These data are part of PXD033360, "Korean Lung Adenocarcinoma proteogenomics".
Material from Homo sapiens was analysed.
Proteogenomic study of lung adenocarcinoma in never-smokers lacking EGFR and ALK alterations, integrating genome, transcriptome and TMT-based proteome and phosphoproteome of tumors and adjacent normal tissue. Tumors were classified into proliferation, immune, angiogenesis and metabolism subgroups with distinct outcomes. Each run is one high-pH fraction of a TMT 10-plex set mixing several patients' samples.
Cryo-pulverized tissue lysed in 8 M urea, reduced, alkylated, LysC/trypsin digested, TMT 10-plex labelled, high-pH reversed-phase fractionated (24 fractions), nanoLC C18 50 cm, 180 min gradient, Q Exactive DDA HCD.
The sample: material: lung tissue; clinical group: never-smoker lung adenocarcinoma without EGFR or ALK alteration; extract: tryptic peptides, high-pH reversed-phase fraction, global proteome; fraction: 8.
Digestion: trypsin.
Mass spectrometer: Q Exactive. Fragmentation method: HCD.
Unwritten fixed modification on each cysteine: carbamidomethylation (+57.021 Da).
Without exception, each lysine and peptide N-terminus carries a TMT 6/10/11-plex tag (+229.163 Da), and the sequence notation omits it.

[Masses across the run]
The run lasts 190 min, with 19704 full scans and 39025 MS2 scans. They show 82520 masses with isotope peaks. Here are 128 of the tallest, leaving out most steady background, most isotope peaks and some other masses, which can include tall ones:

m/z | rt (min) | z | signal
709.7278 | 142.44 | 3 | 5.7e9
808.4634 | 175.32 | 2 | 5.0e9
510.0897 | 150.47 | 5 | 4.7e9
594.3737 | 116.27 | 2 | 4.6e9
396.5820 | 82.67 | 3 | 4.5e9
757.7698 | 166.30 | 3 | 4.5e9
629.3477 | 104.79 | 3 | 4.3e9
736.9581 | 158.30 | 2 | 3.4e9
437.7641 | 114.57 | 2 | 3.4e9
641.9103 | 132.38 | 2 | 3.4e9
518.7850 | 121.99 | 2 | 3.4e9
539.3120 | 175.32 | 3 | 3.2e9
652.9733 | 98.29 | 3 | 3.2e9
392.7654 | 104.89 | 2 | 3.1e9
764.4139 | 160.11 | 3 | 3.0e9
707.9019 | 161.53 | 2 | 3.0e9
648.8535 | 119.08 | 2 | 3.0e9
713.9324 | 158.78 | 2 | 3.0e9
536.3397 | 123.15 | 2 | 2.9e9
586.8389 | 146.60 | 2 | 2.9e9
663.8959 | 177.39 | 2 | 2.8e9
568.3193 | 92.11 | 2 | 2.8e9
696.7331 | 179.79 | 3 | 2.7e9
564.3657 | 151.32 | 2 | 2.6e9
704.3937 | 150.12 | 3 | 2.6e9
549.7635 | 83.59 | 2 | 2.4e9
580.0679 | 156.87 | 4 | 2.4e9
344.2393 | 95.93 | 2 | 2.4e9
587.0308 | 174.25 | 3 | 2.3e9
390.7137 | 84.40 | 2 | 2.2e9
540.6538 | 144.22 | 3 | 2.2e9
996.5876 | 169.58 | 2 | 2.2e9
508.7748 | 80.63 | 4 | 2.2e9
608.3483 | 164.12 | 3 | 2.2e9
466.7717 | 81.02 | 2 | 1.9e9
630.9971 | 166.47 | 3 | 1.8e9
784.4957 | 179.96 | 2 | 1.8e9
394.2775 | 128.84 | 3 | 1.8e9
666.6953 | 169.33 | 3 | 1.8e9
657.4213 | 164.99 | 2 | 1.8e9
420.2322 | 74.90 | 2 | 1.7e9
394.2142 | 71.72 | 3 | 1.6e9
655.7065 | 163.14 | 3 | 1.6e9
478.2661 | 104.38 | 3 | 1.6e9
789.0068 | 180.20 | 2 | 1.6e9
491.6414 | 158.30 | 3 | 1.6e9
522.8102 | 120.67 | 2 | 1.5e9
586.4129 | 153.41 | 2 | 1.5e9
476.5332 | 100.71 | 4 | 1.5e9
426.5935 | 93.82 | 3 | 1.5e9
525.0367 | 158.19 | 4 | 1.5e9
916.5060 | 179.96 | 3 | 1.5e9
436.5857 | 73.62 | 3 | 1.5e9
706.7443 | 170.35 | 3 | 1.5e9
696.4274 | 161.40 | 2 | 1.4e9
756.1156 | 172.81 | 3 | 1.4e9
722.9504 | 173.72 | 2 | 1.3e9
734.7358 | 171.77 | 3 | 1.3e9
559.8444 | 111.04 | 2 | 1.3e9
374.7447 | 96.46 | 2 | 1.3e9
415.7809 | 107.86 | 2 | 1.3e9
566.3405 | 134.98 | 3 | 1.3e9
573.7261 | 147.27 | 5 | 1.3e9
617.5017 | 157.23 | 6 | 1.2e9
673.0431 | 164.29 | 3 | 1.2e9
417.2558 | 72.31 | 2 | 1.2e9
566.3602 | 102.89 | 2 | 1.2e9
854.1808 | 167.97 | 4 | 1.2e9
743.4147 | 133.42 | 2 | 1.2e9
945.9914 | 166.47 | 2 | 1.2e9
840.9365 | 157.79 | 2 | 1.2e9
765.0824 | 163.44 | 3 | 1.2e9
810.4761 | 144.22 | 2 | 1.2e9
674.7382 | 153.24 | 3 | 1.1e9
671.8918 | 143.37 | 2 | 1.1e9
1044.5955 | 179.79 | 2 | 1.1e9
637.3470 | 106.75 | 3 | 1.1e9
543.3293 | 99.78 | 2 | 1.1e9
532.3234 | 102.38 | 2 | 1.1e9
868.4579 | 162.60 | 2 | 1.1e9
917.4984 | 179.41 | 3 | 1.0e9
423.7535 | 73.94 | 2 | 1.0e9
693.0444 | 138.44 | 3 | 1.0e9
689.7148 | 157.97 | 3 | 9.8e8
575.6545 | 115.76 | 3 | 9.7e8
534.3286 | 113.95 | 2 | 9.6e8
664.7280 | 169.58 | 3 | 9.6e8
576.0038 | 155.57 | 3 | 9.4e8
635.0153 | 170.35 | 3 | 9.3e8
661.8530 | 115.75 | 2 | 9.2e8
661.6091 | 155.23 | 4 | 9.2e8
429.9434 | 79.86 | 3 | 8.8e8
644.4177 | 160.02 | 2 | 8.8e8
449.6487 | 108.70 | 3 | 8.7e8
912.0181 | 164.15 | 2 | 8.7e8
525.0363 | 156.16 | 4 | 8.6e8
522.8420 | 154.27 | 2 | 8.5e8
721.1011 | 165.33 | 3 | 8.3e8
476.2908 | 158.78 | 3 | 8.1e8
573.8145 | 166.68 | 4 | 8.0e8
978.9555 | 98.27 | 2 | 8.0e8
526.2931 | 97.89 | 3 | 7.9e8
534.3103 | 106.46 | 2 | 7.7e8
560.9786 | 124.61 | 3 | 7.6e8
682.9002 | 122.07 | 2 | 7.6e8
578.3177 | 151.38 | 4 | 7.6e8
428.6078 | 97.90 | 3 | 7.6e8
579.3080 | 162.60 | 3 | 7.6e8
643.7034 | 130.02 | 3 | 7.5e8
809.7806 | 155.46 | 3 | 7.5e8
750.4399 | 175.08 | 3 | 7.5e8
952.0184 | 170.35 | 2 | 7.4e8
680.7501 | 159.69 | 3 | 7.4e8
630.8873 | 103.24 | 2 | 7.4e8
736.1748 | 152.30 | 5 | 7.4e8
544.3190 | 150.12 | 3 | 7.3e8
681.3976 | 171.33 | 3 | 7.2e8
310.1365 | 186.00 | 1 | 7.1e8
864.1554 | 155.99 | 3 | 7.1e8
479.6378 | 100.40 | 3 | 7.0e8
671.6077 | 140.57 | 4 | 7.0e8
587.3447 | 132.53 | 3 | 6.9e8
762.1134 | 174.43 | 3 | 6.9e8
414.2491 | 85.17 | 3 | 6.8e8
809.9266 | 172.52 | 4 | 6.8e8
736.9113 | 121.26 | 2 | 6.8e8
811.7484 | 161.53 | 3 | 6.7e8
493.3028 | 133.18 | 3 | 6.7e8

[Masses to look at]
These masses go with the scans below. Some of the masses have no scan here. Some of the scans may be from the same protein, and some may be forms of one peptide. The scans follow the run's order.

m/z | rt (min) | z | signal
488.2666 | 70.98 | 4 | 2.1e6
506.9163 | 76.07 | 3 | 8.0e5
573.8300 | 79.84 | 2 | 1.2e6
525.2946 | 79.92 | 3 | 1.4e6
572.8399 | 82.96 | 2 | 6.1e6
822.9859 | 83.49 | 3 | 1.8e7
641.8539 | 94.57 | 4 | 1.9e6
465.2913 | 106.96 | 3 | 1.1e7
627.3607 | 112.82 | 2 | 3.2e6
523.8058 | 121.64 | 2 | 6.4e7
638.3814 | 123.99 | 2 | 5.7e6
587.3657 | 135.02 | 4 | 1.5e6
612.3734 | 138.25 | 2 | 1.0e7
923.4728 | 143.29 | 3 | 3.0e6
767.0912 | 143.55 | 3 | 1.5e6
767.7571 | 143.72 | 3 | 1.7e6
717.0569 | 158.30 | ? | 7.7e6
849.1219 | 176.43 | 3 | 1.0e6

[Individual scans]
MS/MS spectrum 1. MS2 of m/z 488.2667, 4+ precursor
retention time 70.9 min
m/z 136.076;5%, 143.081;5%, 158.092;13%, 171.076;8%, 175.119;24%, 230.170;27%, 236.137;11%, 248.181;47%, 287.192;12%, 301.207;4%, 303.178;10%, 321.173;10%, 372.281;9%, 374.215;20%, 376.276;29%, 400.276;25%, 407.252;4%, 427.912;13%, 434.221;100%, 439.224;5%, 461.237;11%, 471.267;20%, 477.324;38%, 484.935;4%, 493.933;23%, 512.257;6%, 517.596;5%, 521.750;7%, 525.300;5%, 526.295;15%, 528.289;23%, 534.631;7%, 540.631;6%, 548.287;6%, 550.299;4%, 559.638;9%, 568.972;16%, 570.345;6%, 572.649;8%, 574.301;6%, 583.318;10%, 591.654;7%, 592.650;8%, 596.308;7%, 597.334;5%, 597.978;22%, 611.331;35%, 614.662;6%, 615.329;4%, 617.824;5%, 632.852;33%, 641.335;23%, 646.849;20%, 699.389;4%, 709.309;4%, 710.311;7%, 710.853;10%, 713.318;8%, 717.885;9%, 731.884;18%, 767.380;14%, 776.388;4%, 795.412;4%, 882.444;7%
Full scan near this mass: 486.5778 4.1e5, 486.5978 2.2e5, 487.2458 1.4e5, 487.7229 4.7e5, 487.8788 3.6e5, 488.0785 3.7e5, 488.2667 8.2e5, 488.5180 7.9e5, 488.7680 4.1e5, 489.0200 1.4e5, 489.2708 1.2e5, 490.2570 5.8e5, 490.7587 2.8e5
Top candidate: GLP[Oxidation]GERGRP[Oxidation]GAP[Oxidation]GPAGAR
Reliability: favoured, 75%
Peak identities: 143.081 -> P[Oxidation]G-CO internal, 158.092 -> y1-NH3, 171.076 -> P[Oxidation]G internal, 175.119 -> y1, 230.170 -> tag ion, 236.137 -> y5 2+, 287.192 -> b1, 303.178 -> y3, 321.173 -> y7 2+, 372.281 -> a2, 374.215 -> y4, 400.276 -> b2, 471.267 -> y5, 493.933 -> b13 3+, 517.596 -> y16 3+, 526.295 -> b8-NH3 2+, 528.289 -> y6, 548.287 -> y12 2+, 568.972 -> b16 3+, 570.345 -> b4, 592.650 -> b17 3+, 611.331 -> b10-NH3 2+, 617.824 -> y13-NH3 2+, 641.335 -> y7, 646.849 -> b11-NH3 2+, 699.389 -> b5, 710.853 -> y15-NH3 2+, 731.884 -> b13-NH3 2+, 767.380 -> y16-NH3 2+, 882.444 -> y10

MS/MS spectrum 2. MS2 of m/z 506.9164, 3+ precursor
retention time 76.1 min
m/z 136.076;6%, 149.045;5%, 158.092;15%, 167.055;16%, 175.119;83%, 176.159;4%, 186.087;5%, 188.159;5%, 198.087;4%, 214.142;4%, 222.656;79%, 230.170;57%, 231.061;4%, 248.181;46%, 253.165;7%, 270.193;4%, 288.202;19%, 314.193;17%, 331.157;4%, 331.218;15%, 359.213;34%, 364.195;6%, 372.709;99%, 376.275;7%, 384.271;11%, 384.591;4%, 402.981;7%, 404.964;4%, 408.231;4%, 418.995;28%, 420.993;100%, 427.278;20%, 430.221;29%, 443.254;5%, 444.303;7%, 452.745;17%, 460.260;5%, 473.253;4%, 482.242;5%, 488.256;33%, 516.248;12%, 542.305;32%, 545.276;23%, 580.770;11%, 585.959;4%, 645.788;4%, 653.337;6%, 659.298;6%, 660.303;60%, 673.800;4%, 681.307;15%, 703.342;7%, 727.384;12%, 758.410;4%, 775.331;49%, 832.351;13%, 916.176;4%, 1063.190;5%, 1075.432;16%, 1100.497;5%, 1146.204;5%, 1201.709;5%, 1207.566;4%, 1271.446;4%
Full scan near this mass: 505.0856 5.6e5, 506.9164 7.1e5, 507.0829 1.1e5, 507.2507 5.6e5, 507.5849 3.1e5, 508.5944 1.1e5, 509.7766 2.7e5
Top candidate: EEGDDGQDLRR
Reliability: secure, 99%
Peak identities: 158.092 -> y1-NH3, 175.119 -> y1, 186.087 -> GQ internal, 214.142 -> y3-NH3 2+, 222.656 -> y3 2+, 230.170 -> tag ion, 231.061 -> DD internal, 270.193 -> LR internal, 314.193 -> y2-NH3, 331.218 -> y2, 359.213 -> b1, 364.195 -> y6-NH3 2+, 372.709 -> y6 2+, 427.278 -> y3-NH3, 430.221 -> y7 2+, 444.303 -> y3, 460.260 -> a2, 488.256 -> b2, 516.248 -> y9 2+, 542.305 -> y4-NH3, 545.276 -> b3, 580.770 -> y10 2+, 660.303 -> b4, 727.384 -> y6-NH3, 775.331 -> b5, 832.351 -> b6, 1075.432 -> b8

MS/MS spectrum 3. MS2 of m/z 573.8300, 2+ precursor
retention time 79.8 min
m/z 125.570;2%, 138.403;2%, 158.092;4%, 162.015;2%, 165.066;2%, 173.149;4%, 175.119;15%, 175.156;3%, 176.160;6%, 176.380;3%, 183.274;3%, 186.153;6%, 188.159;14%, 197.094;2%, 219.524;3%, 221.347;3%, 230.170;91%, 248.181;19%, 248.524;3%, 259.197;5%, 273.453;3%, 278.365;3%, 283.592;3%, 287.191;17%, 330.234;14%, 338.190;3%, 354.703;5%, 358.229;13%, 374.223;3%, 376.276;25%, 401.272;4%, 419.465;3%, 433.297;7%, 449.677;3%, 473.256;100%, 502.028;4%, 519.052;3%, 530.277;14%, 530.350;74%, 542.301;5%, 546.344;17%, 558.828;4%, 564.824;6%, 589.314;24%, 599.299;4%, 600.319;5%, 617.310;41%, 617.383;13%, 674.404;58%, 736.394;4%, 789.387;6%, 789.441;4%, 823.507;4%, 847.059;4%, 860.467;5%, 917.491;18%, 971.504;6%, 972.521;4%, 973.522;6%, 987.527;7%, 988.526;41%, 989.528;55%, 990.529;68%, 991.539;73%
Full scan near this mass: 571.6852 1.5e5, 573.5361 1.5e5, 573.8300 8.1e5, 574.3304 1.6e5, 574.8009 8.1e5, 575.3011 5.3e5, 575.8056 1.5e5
Top candidate: GADGSPGK
Reliability: secure, 99%
Peak identities: 230.170 -> tag ion, 259.197 -> a1, 287.191 -> b1, 330.234 -> a2, 358.229 -> b2, 376.276 -> y1, 433.297 -> y2, 473.256 -> b3, 530.277 -> b4, 530.350 -> y3, 564.824 -> prec-H2O 2+, 589.314 -> a5, 599.299 -> b5-H2O, 617.310 -> b5, 617.383 -> y4, 674.404 -> y5, 860.467 -> y7

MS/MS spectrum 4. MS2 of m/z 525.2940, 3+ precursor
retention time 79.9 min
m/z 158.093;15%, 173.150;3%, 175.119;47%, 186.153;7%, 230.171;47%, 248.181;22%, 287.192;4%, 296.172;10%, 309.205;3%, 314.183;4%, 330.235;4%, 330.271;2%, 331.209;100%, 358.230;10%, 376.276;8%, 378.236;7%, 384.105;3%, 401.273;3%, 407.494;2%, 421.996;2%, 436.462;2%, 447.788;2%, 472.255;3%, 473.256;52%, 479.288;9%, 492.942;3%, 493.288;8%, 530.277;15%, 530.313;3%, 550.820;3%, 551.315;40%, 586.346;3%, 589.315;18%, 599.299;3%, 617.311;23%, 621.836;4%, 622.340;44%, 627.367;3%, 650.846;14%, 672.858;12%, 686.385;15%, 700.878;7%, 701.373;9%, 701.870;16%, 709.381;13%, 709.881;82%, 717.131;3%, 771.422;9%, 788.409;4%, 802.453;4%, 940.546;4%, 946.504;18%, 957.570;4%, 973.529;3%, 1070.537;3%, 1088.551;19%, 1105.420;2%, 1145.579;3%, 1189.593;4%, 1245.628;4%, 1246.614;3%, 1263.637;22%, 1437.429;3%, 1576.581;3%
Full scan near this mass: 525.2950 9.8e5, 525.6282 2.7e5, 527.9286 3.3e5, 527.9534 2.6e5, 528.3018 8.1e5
Compared with scan 3, the neutral mass is about 427.21 Da heavier. The peaks in common include that scan's b1, b2, b3, b4 and b5. Moved by the same mass: that scan's y3 to 957.570 (y7 here).
Top candidate: GADGSPGKDGVR
Reliability: secure, 99%
Peak identities: 158.093 -> y1-NH3, 175.119 -> y1, 230.171 -> tag ion, 287.192 -> b1, 314.183 -> y3-NH3, 330.235 -> a2, 331.209 -> y3, 358.230 -> b2, 473.256 -> b3, 479.288 -> y7 2+, 530.277 -> b4, 530.313 -> GKD internal, 551.315 -> y9 2+, 589.315 -> a5, 599.299 -> b5-H2O, 617.311 -> b5, 622.340 -> b9 2+, 627.367 -> PGKD internal, 650.846 -> b10 2+, 940.546 -> y7-NH3, 957.570 -> y7

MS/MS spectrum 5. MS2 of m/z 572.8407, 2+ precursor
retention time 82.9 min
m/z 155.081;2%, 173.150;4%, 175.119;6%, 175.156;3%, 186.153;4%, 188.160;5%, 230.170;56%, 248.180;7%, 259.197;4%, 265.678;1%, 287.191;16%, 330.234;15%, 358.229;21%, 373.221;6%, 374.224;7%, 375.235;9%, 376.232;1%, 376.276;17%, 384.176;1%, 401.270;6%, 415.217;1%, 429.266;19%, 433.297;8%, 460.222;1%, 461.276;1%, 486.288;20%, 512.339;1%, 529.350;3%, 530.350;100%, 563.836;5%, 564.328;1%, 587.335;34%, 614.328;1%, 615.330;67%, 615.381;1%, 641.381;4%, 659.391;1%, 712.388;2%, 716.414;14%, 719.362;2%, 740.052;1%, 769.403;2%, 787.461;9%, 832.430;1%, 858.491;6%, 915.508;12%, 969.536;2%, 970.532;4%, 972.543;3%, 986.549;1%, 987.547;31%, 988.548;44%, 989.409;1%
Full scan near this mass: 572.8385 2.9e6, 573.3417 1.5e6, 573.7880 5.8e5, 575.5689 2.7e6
Top candidate: GAAGEPGK
Reliability: secure, 99%
Peak identities: 155.081 -> PG internal, 230.170 -> tag ion, 259.197 -> a1, 287.191 -> b1, 330.234 -> a2, 358.229 -> b2, 376.276 -> y1, 401.270 -> a3, 429.266 -> b3, 433.297 -> y2, 486.288 -> b4, 512.339 -> y3-H2O, 530.350 -> y3, 563.836 -> prec-H2O 2+, 564.328 -> prec-NH3 2+, 587.335 -> a5, 615.330 -> b5, 641.381 -> y4-H2O, 659.391 -> y4, 712.388 -> b6, 716.414 -> y5, 769.403 -> b7, 858.491 -> y7

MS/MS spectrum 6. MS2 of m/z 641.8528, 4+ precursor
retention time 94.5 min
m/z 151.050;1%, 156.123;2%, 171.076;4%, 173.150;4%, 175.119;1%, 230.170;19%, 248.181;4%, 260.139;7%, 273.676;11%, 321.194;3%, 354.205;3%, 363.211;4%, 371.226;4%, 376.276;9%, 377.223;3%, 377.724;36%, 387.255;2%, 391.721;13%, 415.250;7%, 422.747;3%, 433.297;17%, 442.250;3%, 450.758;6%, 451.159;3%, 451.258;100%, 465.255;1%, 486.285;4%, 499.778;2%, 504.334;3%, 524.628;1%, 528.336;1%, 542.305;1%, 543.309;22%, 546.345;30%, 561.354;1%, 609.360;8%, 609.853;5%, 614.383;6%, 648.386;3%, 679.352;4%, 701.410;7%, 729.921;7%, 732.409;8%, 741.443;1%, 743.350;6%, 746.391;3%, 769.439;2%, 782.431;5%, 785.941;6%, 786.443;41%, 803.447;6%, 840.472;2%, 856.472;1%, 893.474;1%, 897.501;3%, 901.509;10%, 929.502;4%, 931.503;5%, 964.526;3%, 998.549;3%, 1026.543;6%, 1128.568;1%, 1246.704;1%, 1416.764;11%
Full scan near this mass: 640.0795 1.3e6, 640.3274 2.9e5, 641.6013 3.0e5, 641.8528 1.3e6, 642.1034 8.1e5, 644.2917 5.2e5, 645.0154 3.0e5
Top candidate: GQAGVM[Oxidation]GFP[Oxidation]GP[Oxidation]KGAAGEP[Oxidation]GK
Reliability: probable, 90%
Peak identities: 230.170 -> tag ion, 273.676 -> y3 2+, 376.276 -> y1, 387.255 -> a2, 415.250 -> b2, 433.297 -> y2, 486.285 -> b3, 524.628 -> y12 3+, 528.336 -> y3-H2O, 543.309 -> b4, 546.345 -> y3, 701.410 -> y10 2+, 729.921 -> y11 2+, 732.409 -> y5, 769.439 -> P[Oxidation]GP[Oxidation]KGA internal, 782.431 -> b7-CH4SO, 786.443 -> y12 2+, 803.447 -> y6, 856.472 -> y7-H2O, 929.502 -> b8-CH4SO, 931.503 -> y8

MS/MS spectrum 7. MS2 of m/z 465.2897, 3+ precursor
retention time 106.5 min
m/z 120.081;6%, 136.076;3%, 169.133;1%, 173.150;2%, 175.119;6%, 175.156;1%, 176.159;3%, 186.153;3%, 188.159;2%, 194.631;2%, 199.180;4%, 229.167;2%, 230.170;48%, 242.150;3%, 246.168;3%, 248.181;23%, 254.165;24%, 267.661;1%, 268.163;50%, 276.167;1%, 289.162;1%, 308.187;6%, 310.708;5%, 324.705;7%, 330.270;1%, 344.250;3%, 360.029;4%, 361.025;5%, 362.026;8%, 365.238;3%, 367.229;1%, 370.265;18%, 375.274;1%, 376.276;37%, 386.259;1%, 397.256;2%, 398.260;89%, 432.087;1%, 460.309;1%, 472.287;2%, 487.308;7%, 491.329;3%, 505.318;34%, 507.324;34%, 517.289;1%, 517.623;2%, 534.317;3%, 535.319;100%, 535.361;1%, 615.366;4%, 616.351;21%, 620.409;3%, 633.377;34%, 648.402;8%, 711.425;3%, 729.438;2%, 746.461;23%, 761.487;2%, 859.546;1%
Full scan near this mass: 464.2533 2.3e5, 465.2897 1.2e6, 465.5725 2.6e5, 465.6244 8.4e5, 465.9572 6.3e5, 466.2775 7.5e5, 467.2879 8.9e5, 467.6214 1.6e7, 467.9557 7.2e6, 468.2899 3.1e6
Top candidate: PAHILQEK
Reliability: secure, 99%
Peak identities: 230.170 -> tag ion, 242.150 -> LQ internal, 268.163 -> b3 2+, 308.187 -> y3-H2O 2+, 324.705 -> b4 2+, 370.265 -> a2, 376.276 -> y1, 398.260 -> b2, 487.308 -> y2-H2O, 505.318 -> y2, 507.324 -> a3, 535.319 -> b3, 615.366 -> y3-H2O, 616.351 -> y3-NH3, 620.409 -> a4, 633.377 -> y3, 648.402 -> b4, 729.438 -> y4-NH3, 746.461 -> y4, 761.487 -> b5, 859.546 -> y5

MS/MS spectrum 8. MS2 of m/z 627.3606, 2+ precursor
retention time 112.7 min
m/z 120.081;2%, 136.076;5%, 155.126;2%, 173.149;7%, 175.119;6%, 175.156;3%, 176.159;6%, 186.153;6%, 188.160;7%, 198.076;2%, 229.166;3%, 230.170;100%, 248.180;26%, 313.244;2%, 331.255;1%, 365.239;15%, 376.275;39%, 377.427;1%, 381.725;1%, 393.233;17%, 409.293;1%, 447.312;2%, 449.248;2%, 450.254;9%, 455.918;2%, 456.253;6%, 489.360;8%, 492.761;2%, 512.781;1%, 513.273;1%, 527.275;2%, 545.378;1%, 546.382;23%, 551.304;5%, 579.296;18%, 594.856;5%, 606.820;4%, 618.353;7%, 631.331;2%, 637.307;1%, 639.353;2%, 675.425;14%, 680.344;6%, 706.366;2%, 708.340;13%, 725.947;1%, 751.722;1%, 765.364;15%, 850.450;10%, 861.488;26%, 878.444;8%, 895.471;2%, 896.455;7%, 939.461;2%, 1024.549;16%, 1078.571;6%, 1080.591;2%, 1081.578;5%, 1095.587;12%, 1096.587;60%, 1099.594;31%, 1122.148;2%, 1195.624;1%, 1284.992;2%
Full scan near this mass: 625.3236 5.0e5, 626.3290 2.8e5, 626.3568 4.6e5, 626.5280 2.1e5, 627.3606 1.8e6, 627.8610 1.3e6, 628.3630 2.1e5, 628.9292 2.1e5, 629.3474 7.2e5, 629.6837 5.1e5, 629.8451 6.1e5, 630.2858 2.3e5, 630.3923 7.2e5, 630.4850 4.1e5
Top candidate: YGEEGLK
Reliability: secure, 99%
Peak identities: 136.076 -> immonium Y, 230.170 -> tag ion, 365.239 -> a1, 376.275 -> y1, 393.233 -> b1, 450.254 -> b2, 489.360 -> y2, 546.382 -> y3, 551.304 -> a3, 579.296 -> b3, 618.353 -> prec-H2O 2+, 675.425 -> y4, 680.344 -> a4, 708.340 -> b4, 765.364 -> b5, 850.450 -> a6, 861.488 -> y6, 878.444 -> b6

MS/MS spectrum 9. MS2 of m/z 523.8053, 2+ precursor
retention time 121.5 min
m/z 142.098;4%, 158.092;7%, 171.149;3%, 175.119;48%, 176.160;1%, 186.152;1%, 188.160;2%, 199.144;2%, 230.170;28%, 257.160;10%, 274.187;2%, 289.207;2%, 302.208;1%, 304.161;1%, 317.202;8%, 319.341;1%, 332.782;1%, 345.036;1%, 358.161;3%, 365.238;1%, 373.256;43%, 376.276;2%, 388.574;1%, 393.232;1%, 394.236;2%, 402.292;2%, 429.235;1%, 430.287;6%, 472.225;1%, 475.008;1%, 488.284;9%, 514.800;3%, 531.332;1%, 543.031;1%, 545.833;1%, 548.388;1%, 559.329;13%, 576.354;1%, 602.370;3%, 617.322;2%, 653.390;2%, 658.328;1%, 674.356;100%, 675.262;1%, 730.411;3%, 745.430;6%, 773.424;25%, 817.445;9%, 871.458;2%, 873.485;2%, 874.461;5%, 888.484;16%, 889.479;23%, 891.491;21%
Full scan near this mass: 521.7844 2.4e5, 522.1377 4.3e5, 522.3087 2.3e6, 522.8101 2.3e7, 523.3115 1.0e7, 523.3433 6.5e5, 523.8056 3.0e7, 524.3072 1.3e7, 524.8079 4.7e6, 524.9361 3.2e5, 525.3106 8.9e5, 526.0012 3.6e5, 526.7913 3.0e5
Top candidate: SLEDVVR
Reliability: secure, 99%
Peak identities: 158.092 -> y1-NH3, 171.149 -> VV-CO internal, 175.119 -> y1, 199.144 -> VV internal, 230.170 -> tag ion, 257.160 -> y2-NH3, 274.187 -> y2, 289.207 -> a1, 317.202 -> b1, 358.161 -> LED internal, 373.256 -> y3, 402.292 -> a2, 430.287 -> b2, 488.284 -> y4, 514.800 -> prec-H2O 2+, 531.332 -> a3, 559.329 -> b3, 617.322 -> y5, 674.356 -> b4, 730.411 -> y6, 745.430 -> a5, 773.424 -> b5

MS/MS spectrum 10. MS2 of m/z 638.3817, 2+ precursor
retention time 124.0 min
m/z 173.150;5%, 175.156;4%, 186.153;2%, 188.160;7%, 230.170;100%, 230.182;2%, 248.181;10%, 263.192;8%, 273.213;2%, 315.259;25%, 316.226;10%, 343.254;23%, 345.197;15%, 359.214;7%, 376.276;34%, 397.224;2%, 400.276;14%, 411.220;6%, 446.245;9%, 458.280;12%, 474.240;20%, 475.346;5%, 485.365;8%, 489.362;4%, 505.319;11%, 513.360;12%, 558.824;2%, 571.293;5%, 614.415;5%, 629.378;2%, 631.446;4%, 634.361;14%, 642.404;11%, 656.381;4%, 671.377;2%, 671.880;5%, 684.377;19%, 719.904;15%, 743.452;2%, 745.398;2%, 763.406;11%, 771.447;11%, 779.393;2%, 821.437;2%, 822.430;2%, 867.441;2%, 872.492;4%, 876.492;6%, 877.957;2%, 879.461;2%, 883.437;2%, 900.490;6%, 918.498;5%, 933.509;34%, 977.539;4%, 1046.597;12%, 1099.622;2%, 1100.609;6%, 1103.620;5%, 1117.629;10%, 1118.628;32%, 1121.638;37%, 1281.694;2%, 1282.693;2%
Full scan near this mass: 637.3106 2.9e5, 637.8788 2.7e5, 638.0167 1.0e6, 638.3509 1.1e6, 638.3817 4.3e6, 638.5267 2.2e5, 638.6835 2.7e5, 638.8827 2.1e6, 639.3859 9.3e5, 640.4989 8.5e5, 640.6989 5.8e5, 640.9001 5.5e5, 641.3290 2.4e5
Top candidate: IGLEEEK
Reliability: secure, 99%
Peak identities: 230.170 -> tag ion, 315.259 -> a1, 343.254 -> b1, 376.276 -> y1, 400.276 -> b2, 485.365 -> a3, 505.319 -> y2, 513.360 -> b3, 629.378 -> prec-H2O 2+, 634.361 -> y3, 642.404 -> b4, 743.452 -> a5, 745.398 -> y4-H2O, 763.406 -> y4, 771.447 -> b5, 872.492 -> a6, 876.492 -> y5, 900.490 -> b6, 933.509 -> y6

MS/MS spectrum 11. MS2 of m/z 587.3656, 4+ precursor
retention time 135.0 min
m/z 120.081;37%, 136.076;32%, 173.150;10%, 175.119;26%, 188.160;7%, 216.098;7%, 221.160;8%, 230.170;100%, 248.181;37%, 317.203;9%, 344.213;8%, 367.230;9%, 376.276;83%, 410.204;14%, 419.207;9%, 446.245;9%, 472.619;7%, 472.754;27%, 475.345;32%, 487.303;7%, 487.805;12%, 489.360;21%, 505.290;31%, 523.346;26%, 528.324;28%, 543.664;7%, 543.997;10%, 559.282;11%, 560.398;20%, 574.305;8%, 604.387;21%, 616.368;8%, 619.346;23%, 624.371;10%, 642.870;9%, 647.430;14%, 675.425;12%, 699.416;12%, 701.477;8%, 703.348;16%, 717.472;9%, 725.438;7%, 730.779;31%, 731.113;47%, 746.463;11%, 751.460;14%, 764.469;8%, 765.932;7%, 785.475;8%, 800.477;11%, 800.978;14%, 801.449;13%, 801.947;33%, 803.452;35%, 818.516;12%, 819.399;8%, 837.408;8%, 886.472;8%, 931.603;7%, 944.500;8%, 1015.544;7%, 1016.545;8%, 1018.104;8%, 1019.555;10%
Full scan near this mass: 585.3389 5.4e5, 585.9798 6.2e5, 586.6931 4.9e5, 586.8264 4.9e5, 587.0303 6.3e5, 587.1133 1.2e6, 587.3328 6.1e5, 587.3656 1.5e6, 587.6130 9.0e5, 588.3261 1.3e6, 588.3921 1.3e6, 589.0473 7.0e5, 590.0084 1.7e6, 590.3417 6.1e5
Top candidate: SIRNEDKILTIEVK selected as M+1
Reliability: secure, 99%
Peak identities: 230.170 -> tag ion, 317.203 -> b1, 376.276 -> y1, 472.754 -> b6 2+, 475.345 -> y2, 543.664 -> b10 3+, 543.997 -> b10 3+ iso1, 604.387 -> y3, 624.371 -> b12 3+, 642.870 -> b7-NH3 2+, 699.416 -> b8-NH3 2+, 701.477 -> y8 2+, 717.472 -> y4, 764.469 -> b9 2+, 818.516 -> y5, 931.603 -> y6, 944.500 -> b6

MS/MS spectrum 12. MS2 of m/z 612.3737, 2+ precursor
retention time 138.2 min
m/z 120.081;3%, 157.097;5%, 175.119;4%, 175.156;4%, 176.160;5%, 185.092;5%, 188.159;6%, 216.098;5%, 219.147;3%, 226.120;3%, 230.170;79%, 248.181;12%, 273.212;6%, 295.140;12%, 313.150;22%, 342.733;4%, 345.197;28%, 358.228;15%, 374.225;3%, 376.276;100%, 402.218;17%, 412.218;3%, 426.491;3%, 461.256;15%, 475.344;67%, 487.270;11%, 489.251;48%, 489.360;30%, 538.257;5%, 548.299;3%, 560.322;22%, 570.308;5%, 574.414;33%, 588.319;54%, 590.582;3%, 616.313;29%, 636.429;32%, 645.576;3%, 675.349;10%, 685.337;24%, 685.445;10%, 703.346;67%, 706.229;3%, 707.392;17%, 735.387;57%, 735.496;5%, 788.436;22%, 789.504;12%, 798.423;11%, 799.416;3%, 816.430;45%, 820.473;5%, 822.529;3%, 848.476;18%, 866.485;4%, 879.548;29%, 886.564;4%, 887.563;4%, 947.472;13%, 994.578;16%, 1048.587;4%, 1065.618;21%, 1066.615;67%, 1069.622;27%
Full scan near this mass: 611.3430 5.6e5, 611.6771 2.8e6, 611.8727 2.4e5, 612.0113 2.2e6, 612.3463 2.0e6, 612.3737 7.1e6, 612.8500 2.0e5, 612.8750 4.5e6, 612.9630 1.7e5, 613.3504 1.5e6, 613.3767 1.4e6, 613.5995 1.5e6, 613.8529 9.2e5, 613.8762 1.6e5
Top candidate: DGSVFLK
Reliability: probable, 90%
Other possibilities: DGSVFIK (outside chance, 5%)
Peak identities for the leading candidate: 120.081 -> immonium F, 230.170 -> tag ion, 345.197 -> b1, 374.225 -> a2, 376.276 -> y1, 402.218 -> b2, 461.256 -> a3, 489.251 -> b3, 489.360 -> y2, 560.322 -> a4, 570.308 -> b4-H2O, 588.319 -> b4, 636.429 -> y3, 707.392 -> a5, 735.387 -> b5, 735.496 -> y4, 820.473 -> a6, 822.529 -> y5, 848.476 -> b6, 879.548 -> y6

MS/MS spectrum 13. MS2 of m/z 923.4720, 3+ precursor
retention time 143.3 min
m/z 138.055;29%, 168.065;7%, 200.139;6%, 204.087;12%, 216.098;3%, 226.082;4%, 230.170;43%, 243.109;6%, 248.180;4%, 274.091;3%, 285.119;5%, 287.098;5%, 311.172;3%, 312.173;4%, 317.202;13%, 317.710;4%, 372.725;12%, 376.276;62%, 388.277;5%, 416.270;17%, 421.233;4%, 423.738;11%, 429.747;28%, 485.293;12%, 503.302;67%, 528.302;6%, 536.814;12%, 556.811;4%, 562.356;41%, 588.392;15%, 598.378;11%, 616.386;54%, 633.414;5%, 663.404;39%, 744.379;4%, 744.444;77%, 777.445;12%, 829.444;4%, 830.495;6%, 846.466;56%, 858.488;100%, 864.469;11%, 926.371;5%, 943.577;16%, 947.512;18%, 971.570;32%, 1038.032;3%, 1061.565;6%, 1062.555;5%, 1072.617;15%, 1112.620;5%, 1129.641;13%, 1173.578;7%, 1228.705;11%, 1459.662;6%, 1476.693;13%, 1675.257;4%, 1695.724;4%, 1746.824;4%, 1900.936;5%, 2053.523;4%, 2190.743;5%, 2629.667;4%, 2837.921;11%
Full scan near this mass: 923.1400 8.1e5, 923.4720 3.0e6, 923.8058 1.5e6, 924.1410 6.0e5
Top candidate: SVSIQNITGVGNDENM[Oxidation]SNTWK
Reliability: secure, 99%
Peak identities: 216.098 -> NT internal, 230.170 -> tag ion, 243.109 -> QN internal, 287.098 -> GND internal, 317.202 -> b1, 376.276 -> y1, 388.277 -> a2, 416.270 -> b2, 423.738 -> y5-H2O 2+, 485.293 -> b3-H2O, 503.302 -> b3, 562.356 -> y2, 588.392 -> a4, 598.378 -> b4-H2O, 616.386 -> b4, 663.404 -> y3, 744.444 -> b5, 777.445 -> y4, 830.495 -> a6, 846.466 -> y5-H2O, 858.488 -> b6, 864.469 -> y5, 943.577 -> a7, 947.512 -> y6-CH4SO, 971.570 -> b7, 1072.617 -> b8, 1112.620 -> b9-NH3, 1129.641 -> b9, 1228.705 -> b10, 1476.693 -> y11-CH4SO

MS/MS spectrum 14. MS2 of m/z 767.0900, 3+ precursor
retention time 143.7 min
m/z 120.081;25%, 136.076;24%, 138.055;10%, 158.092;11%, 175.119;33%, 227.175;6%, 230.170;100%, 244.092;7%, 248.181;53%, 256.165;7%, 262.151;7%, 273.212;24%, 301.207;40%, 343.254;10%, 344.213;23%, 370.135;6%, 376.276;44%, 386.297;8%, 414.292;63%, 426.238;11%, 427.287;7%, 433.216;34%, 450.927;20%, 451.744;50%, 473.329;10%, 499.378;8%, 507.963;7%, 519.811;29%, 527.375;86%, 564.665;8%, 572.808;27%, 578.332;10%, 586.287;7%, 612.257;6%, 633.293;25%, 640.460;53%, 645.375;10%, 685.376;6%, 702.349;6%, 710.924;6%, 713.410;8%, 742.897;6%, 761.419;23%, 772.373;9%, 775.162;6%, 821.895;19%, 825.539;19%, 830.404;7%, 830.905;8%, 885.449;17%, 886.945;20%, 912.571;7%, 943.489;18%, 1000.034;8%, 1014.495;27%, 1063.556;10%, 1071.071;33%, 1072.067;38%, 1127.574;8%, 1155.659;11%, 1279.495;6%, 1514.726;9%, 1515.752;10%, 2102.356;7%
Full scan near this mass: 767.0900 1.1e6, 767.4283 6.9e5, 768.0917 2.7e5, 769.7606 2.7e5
Top candidate: ALLLQGSNEIEIRAEGNSR
Reliability: secure, 99%
Peak identities: 158.092 -> y1-NH3, 175.119 -> y1, 227.175 -> LL internal, 230.170 -> tag ion, 244.092 -> NE internal, 262.151 -> y2, 273.212 -> a1, 301.207 -> b1, 386.297 -> a2, 414.292 -> b2, 433.216 -> y4, 451.744 -> y8 2+, 499.378 -> a3, 527.375 -> b3, 572.808 -> y10 2+, 633.293 -> y6, 640.460 -> b4, 761.419 -> prec-NH3 3+, 772.373 -> y7-NH3, 821.895 -> y15-NH3 2+, 825.539 -> b6, 830.404 -> y15 2+, 830.905 -> y15 2+ iso1, 885.449 -> y8-NH3, 886.945 -> y16 2+, 912.571 -> b7, 943.489 -> y17 2+, 1000.034 -> y18 2+, 1014.495 -> y9-NH3, 1127.574 -> y10-NH3, 1155.659 -> b9, 1514.726 -> y14-NH3

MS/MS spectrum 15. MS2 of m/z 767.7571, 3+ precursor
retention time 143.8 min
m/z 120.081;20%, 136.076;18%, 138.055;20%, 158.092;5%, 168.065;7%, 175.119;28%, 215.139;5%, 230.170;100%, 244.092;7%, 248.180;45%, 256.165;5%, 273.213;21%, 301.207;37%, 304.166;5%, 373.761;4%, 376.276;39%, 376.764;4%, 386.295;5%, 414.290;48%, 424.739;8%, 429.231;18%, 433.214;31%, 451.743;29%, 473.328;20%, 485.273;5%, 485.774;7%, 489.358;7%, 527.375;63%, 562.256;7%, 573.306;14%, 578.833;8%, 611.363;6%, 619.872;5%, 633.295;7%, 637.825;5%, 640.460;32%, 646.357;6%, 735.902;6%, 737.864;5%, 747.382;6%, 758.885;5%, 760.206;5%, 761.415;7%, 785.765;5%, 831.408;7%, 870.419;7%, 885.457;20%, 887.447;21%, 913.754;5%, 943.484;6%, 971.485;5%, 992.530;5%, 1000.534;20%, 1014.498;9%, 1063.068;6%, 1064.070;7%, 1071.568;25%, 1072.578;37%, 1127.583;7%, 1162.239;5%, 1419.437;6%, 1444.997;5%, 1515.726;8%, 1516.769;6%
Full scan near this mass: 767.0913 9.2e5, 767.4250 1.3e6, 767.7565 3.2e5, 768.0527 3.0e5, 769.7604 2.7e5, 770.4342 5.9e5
Top candidate: ALLLQGSNEIEIRAEGNSR selected as M+2
Reliability: probable, 95%
Peak identities: 158.092 -> y1-NH3, 175.119 -> y1, 230.170 -> tag ion, 273.213 -> a1, 301.207 -> b1, 386.295 -> a2, 414.290 -> b2, 433.214 -> y4, 451.743 -> y8 2+, 527.375 -> b3, 562.256 -> y5, 633.295 -> y6, 640.460 -> b4, 737.864 -> y13 2+, 761.415 -> prec-NH3 3+, 885.457 -> y8-NH3, 943.484 -> y17 2+, 1014.498 -> y9-NH3, 1063.068 -> b18 2+, 1127.583 -> y10-NH3

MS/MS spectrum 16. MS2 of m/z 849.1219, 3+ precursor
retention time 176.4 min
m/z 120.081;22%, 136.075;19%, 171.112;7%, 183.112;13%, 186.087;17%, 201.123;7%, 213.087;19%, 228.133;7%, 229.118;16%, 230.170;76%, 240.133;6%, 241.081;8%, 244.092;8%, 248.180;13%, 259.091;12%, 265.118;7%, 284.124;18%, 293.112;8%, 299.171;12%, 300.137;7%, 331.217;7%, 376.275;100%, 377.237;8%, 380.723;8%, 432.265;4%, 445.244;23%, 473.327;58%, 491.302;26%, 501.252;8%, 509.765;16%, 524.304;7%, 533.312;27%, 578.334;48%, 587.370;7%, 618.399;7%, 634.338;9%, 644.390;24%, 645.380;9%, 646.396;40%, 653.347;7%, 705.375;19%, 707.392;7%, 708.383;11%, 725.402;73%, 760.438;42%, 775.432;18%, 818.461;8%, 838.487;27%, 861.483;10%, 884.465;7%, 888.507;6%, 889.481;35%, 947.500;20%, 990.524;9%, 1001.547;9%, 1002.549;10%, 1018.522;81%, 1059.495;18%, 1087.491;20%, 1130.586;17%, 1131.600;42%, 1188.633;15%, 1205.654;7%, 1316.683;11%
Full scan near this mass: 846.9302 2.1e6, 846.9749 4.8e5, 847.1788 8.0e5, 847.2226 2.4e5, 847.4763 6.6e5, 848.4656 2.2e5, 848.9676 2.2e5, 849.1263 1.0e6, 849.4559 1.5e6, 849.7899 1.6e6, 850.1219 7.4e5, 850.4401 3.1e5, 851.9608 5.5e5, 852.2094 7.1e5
Top candidate: TTTLNEELGQVEYIFSDK
Reliability: secure, 99%
Peak identities: 120.081 -> immonium F, 136.075 -> immonium Y, 171.112 -> LG internal, 186.087 -> GQ internal, 201.123 -> VE-CO internal, 228.133 -> LN internal, 229.118 -> VE internal, 230.170 -> tag ion, 241.081 -> EE-H2O internal, 244.092 -> NE internal, 259.091 -> EE internal, 265.118 -> EY-CO internal, 293.112 -> EY internal, 299.171 -> LGQ internal, 331.217 -> b1, 376.275 -> y1, 432.265 -> b2, 491.302 -> y2, 533.312 -> b3, 578.334 -> y3, 618.399 -> a4, 646.396 -> b4, 707.392 -> y4-H2O, 725.402 -> y4, 760.438 -> b5, 838.487 -> y5, 861.483 -> a6, 889.481 -> b6, 990.524 -> a7, 1001.547 -> y6, 1002.549 -> y6 iso1, 1018.522 -> b7, 1130.586 -> y7, 1131.600 -> b8, 1188.633 -> b9, 1316.683 -> b10

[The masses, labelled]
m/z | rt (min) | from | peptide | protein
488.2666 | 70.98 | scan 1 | GLP[Oxidation]GERGRP[Oxidation]GAP[Oxidation]GPAGAR (uncertain) | COL1A1, if the peptide is right
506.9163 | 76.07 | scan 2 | EEGDDGQDLRR | AKAP13
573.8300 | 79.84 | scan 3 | GADGSPGK | COL1A1
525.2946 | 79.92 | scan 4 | GADGSPGKDGVR | COL1A1
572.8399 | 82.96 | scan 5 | GAAGEPGK | COL1A1
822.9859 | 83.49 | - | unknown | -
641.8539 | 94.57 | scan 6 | GQAGVM[Oxidation]GFP[Oxidation]GP[Oxidation]KGAAGEP[Oxidation]GK | COL1A1
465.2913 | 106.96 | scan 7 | PAHILQEK | EIF3A
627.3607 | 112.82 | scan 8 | YGEEGLK | DNAJB1 (or a close relative)
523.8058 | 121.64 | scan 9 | SLEDVVR | EIF3A (or a close relative)
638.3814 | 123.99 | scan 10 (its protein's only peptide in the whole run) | IGLEEEK | PTPN2 (rests on one peptide)
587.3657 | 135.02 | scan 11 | SIRNEDKILTIEVK selected as M+1 | DNAJB1
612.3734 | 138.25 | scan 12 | DGSVFLK | AKAP13 (or a close relative)
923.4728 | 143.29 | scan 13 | SVSIQNITGVGNDENM[Oxidation]SNTWK | AKAP13
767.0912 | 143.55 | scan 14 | ALLLQGSNEIEIRAEGNSR | COL1A1
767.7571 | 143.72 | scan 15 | ALLLQGSNEIEIRAEGNSR selected as M+2 | COL1A1
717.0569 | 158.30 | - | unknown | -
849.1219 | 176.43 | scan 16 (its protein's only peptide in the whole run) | TTTLNEELGQVEYIFSDK | ATP8B2 (rests on one peptide)

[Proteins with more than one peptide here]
- Scans 2, 12 and 13: 3 peptides of A-kinase anchor protein 13 (AKAP13, Q12802). These scans cover residues 1904-1924, 2235-2241 and 2485-2495 of its 2813 residues. 1 of the peptides could also come from a close relative.
- Scans 3, 4, 5, 6, 14 and 15: 5 peptides of Collagen alpha-1(I) chain (COL1A1, P02452). These scans cover residues 575-594, 752-763 and 1387-1405 of its 1464 residues. Scan 1 may belong here too.
- Scans 7 and 9: 2 peptides of Eukaryotic translation initiation factor 3 subunit A (EIF3A, Q14152). These scans cover residues 85-91 and 539-546 of its 1382 residues. 1 of the peptides could also come from a close relative.
- Scans 8 and 11: 2 peptides of DnaJ homolog subfamily B member 1 (DNAJB1, P25685). These scans cover residues 67-73 and 196-209 of its 340 residues. 1 of the peptides could also come from a close relative.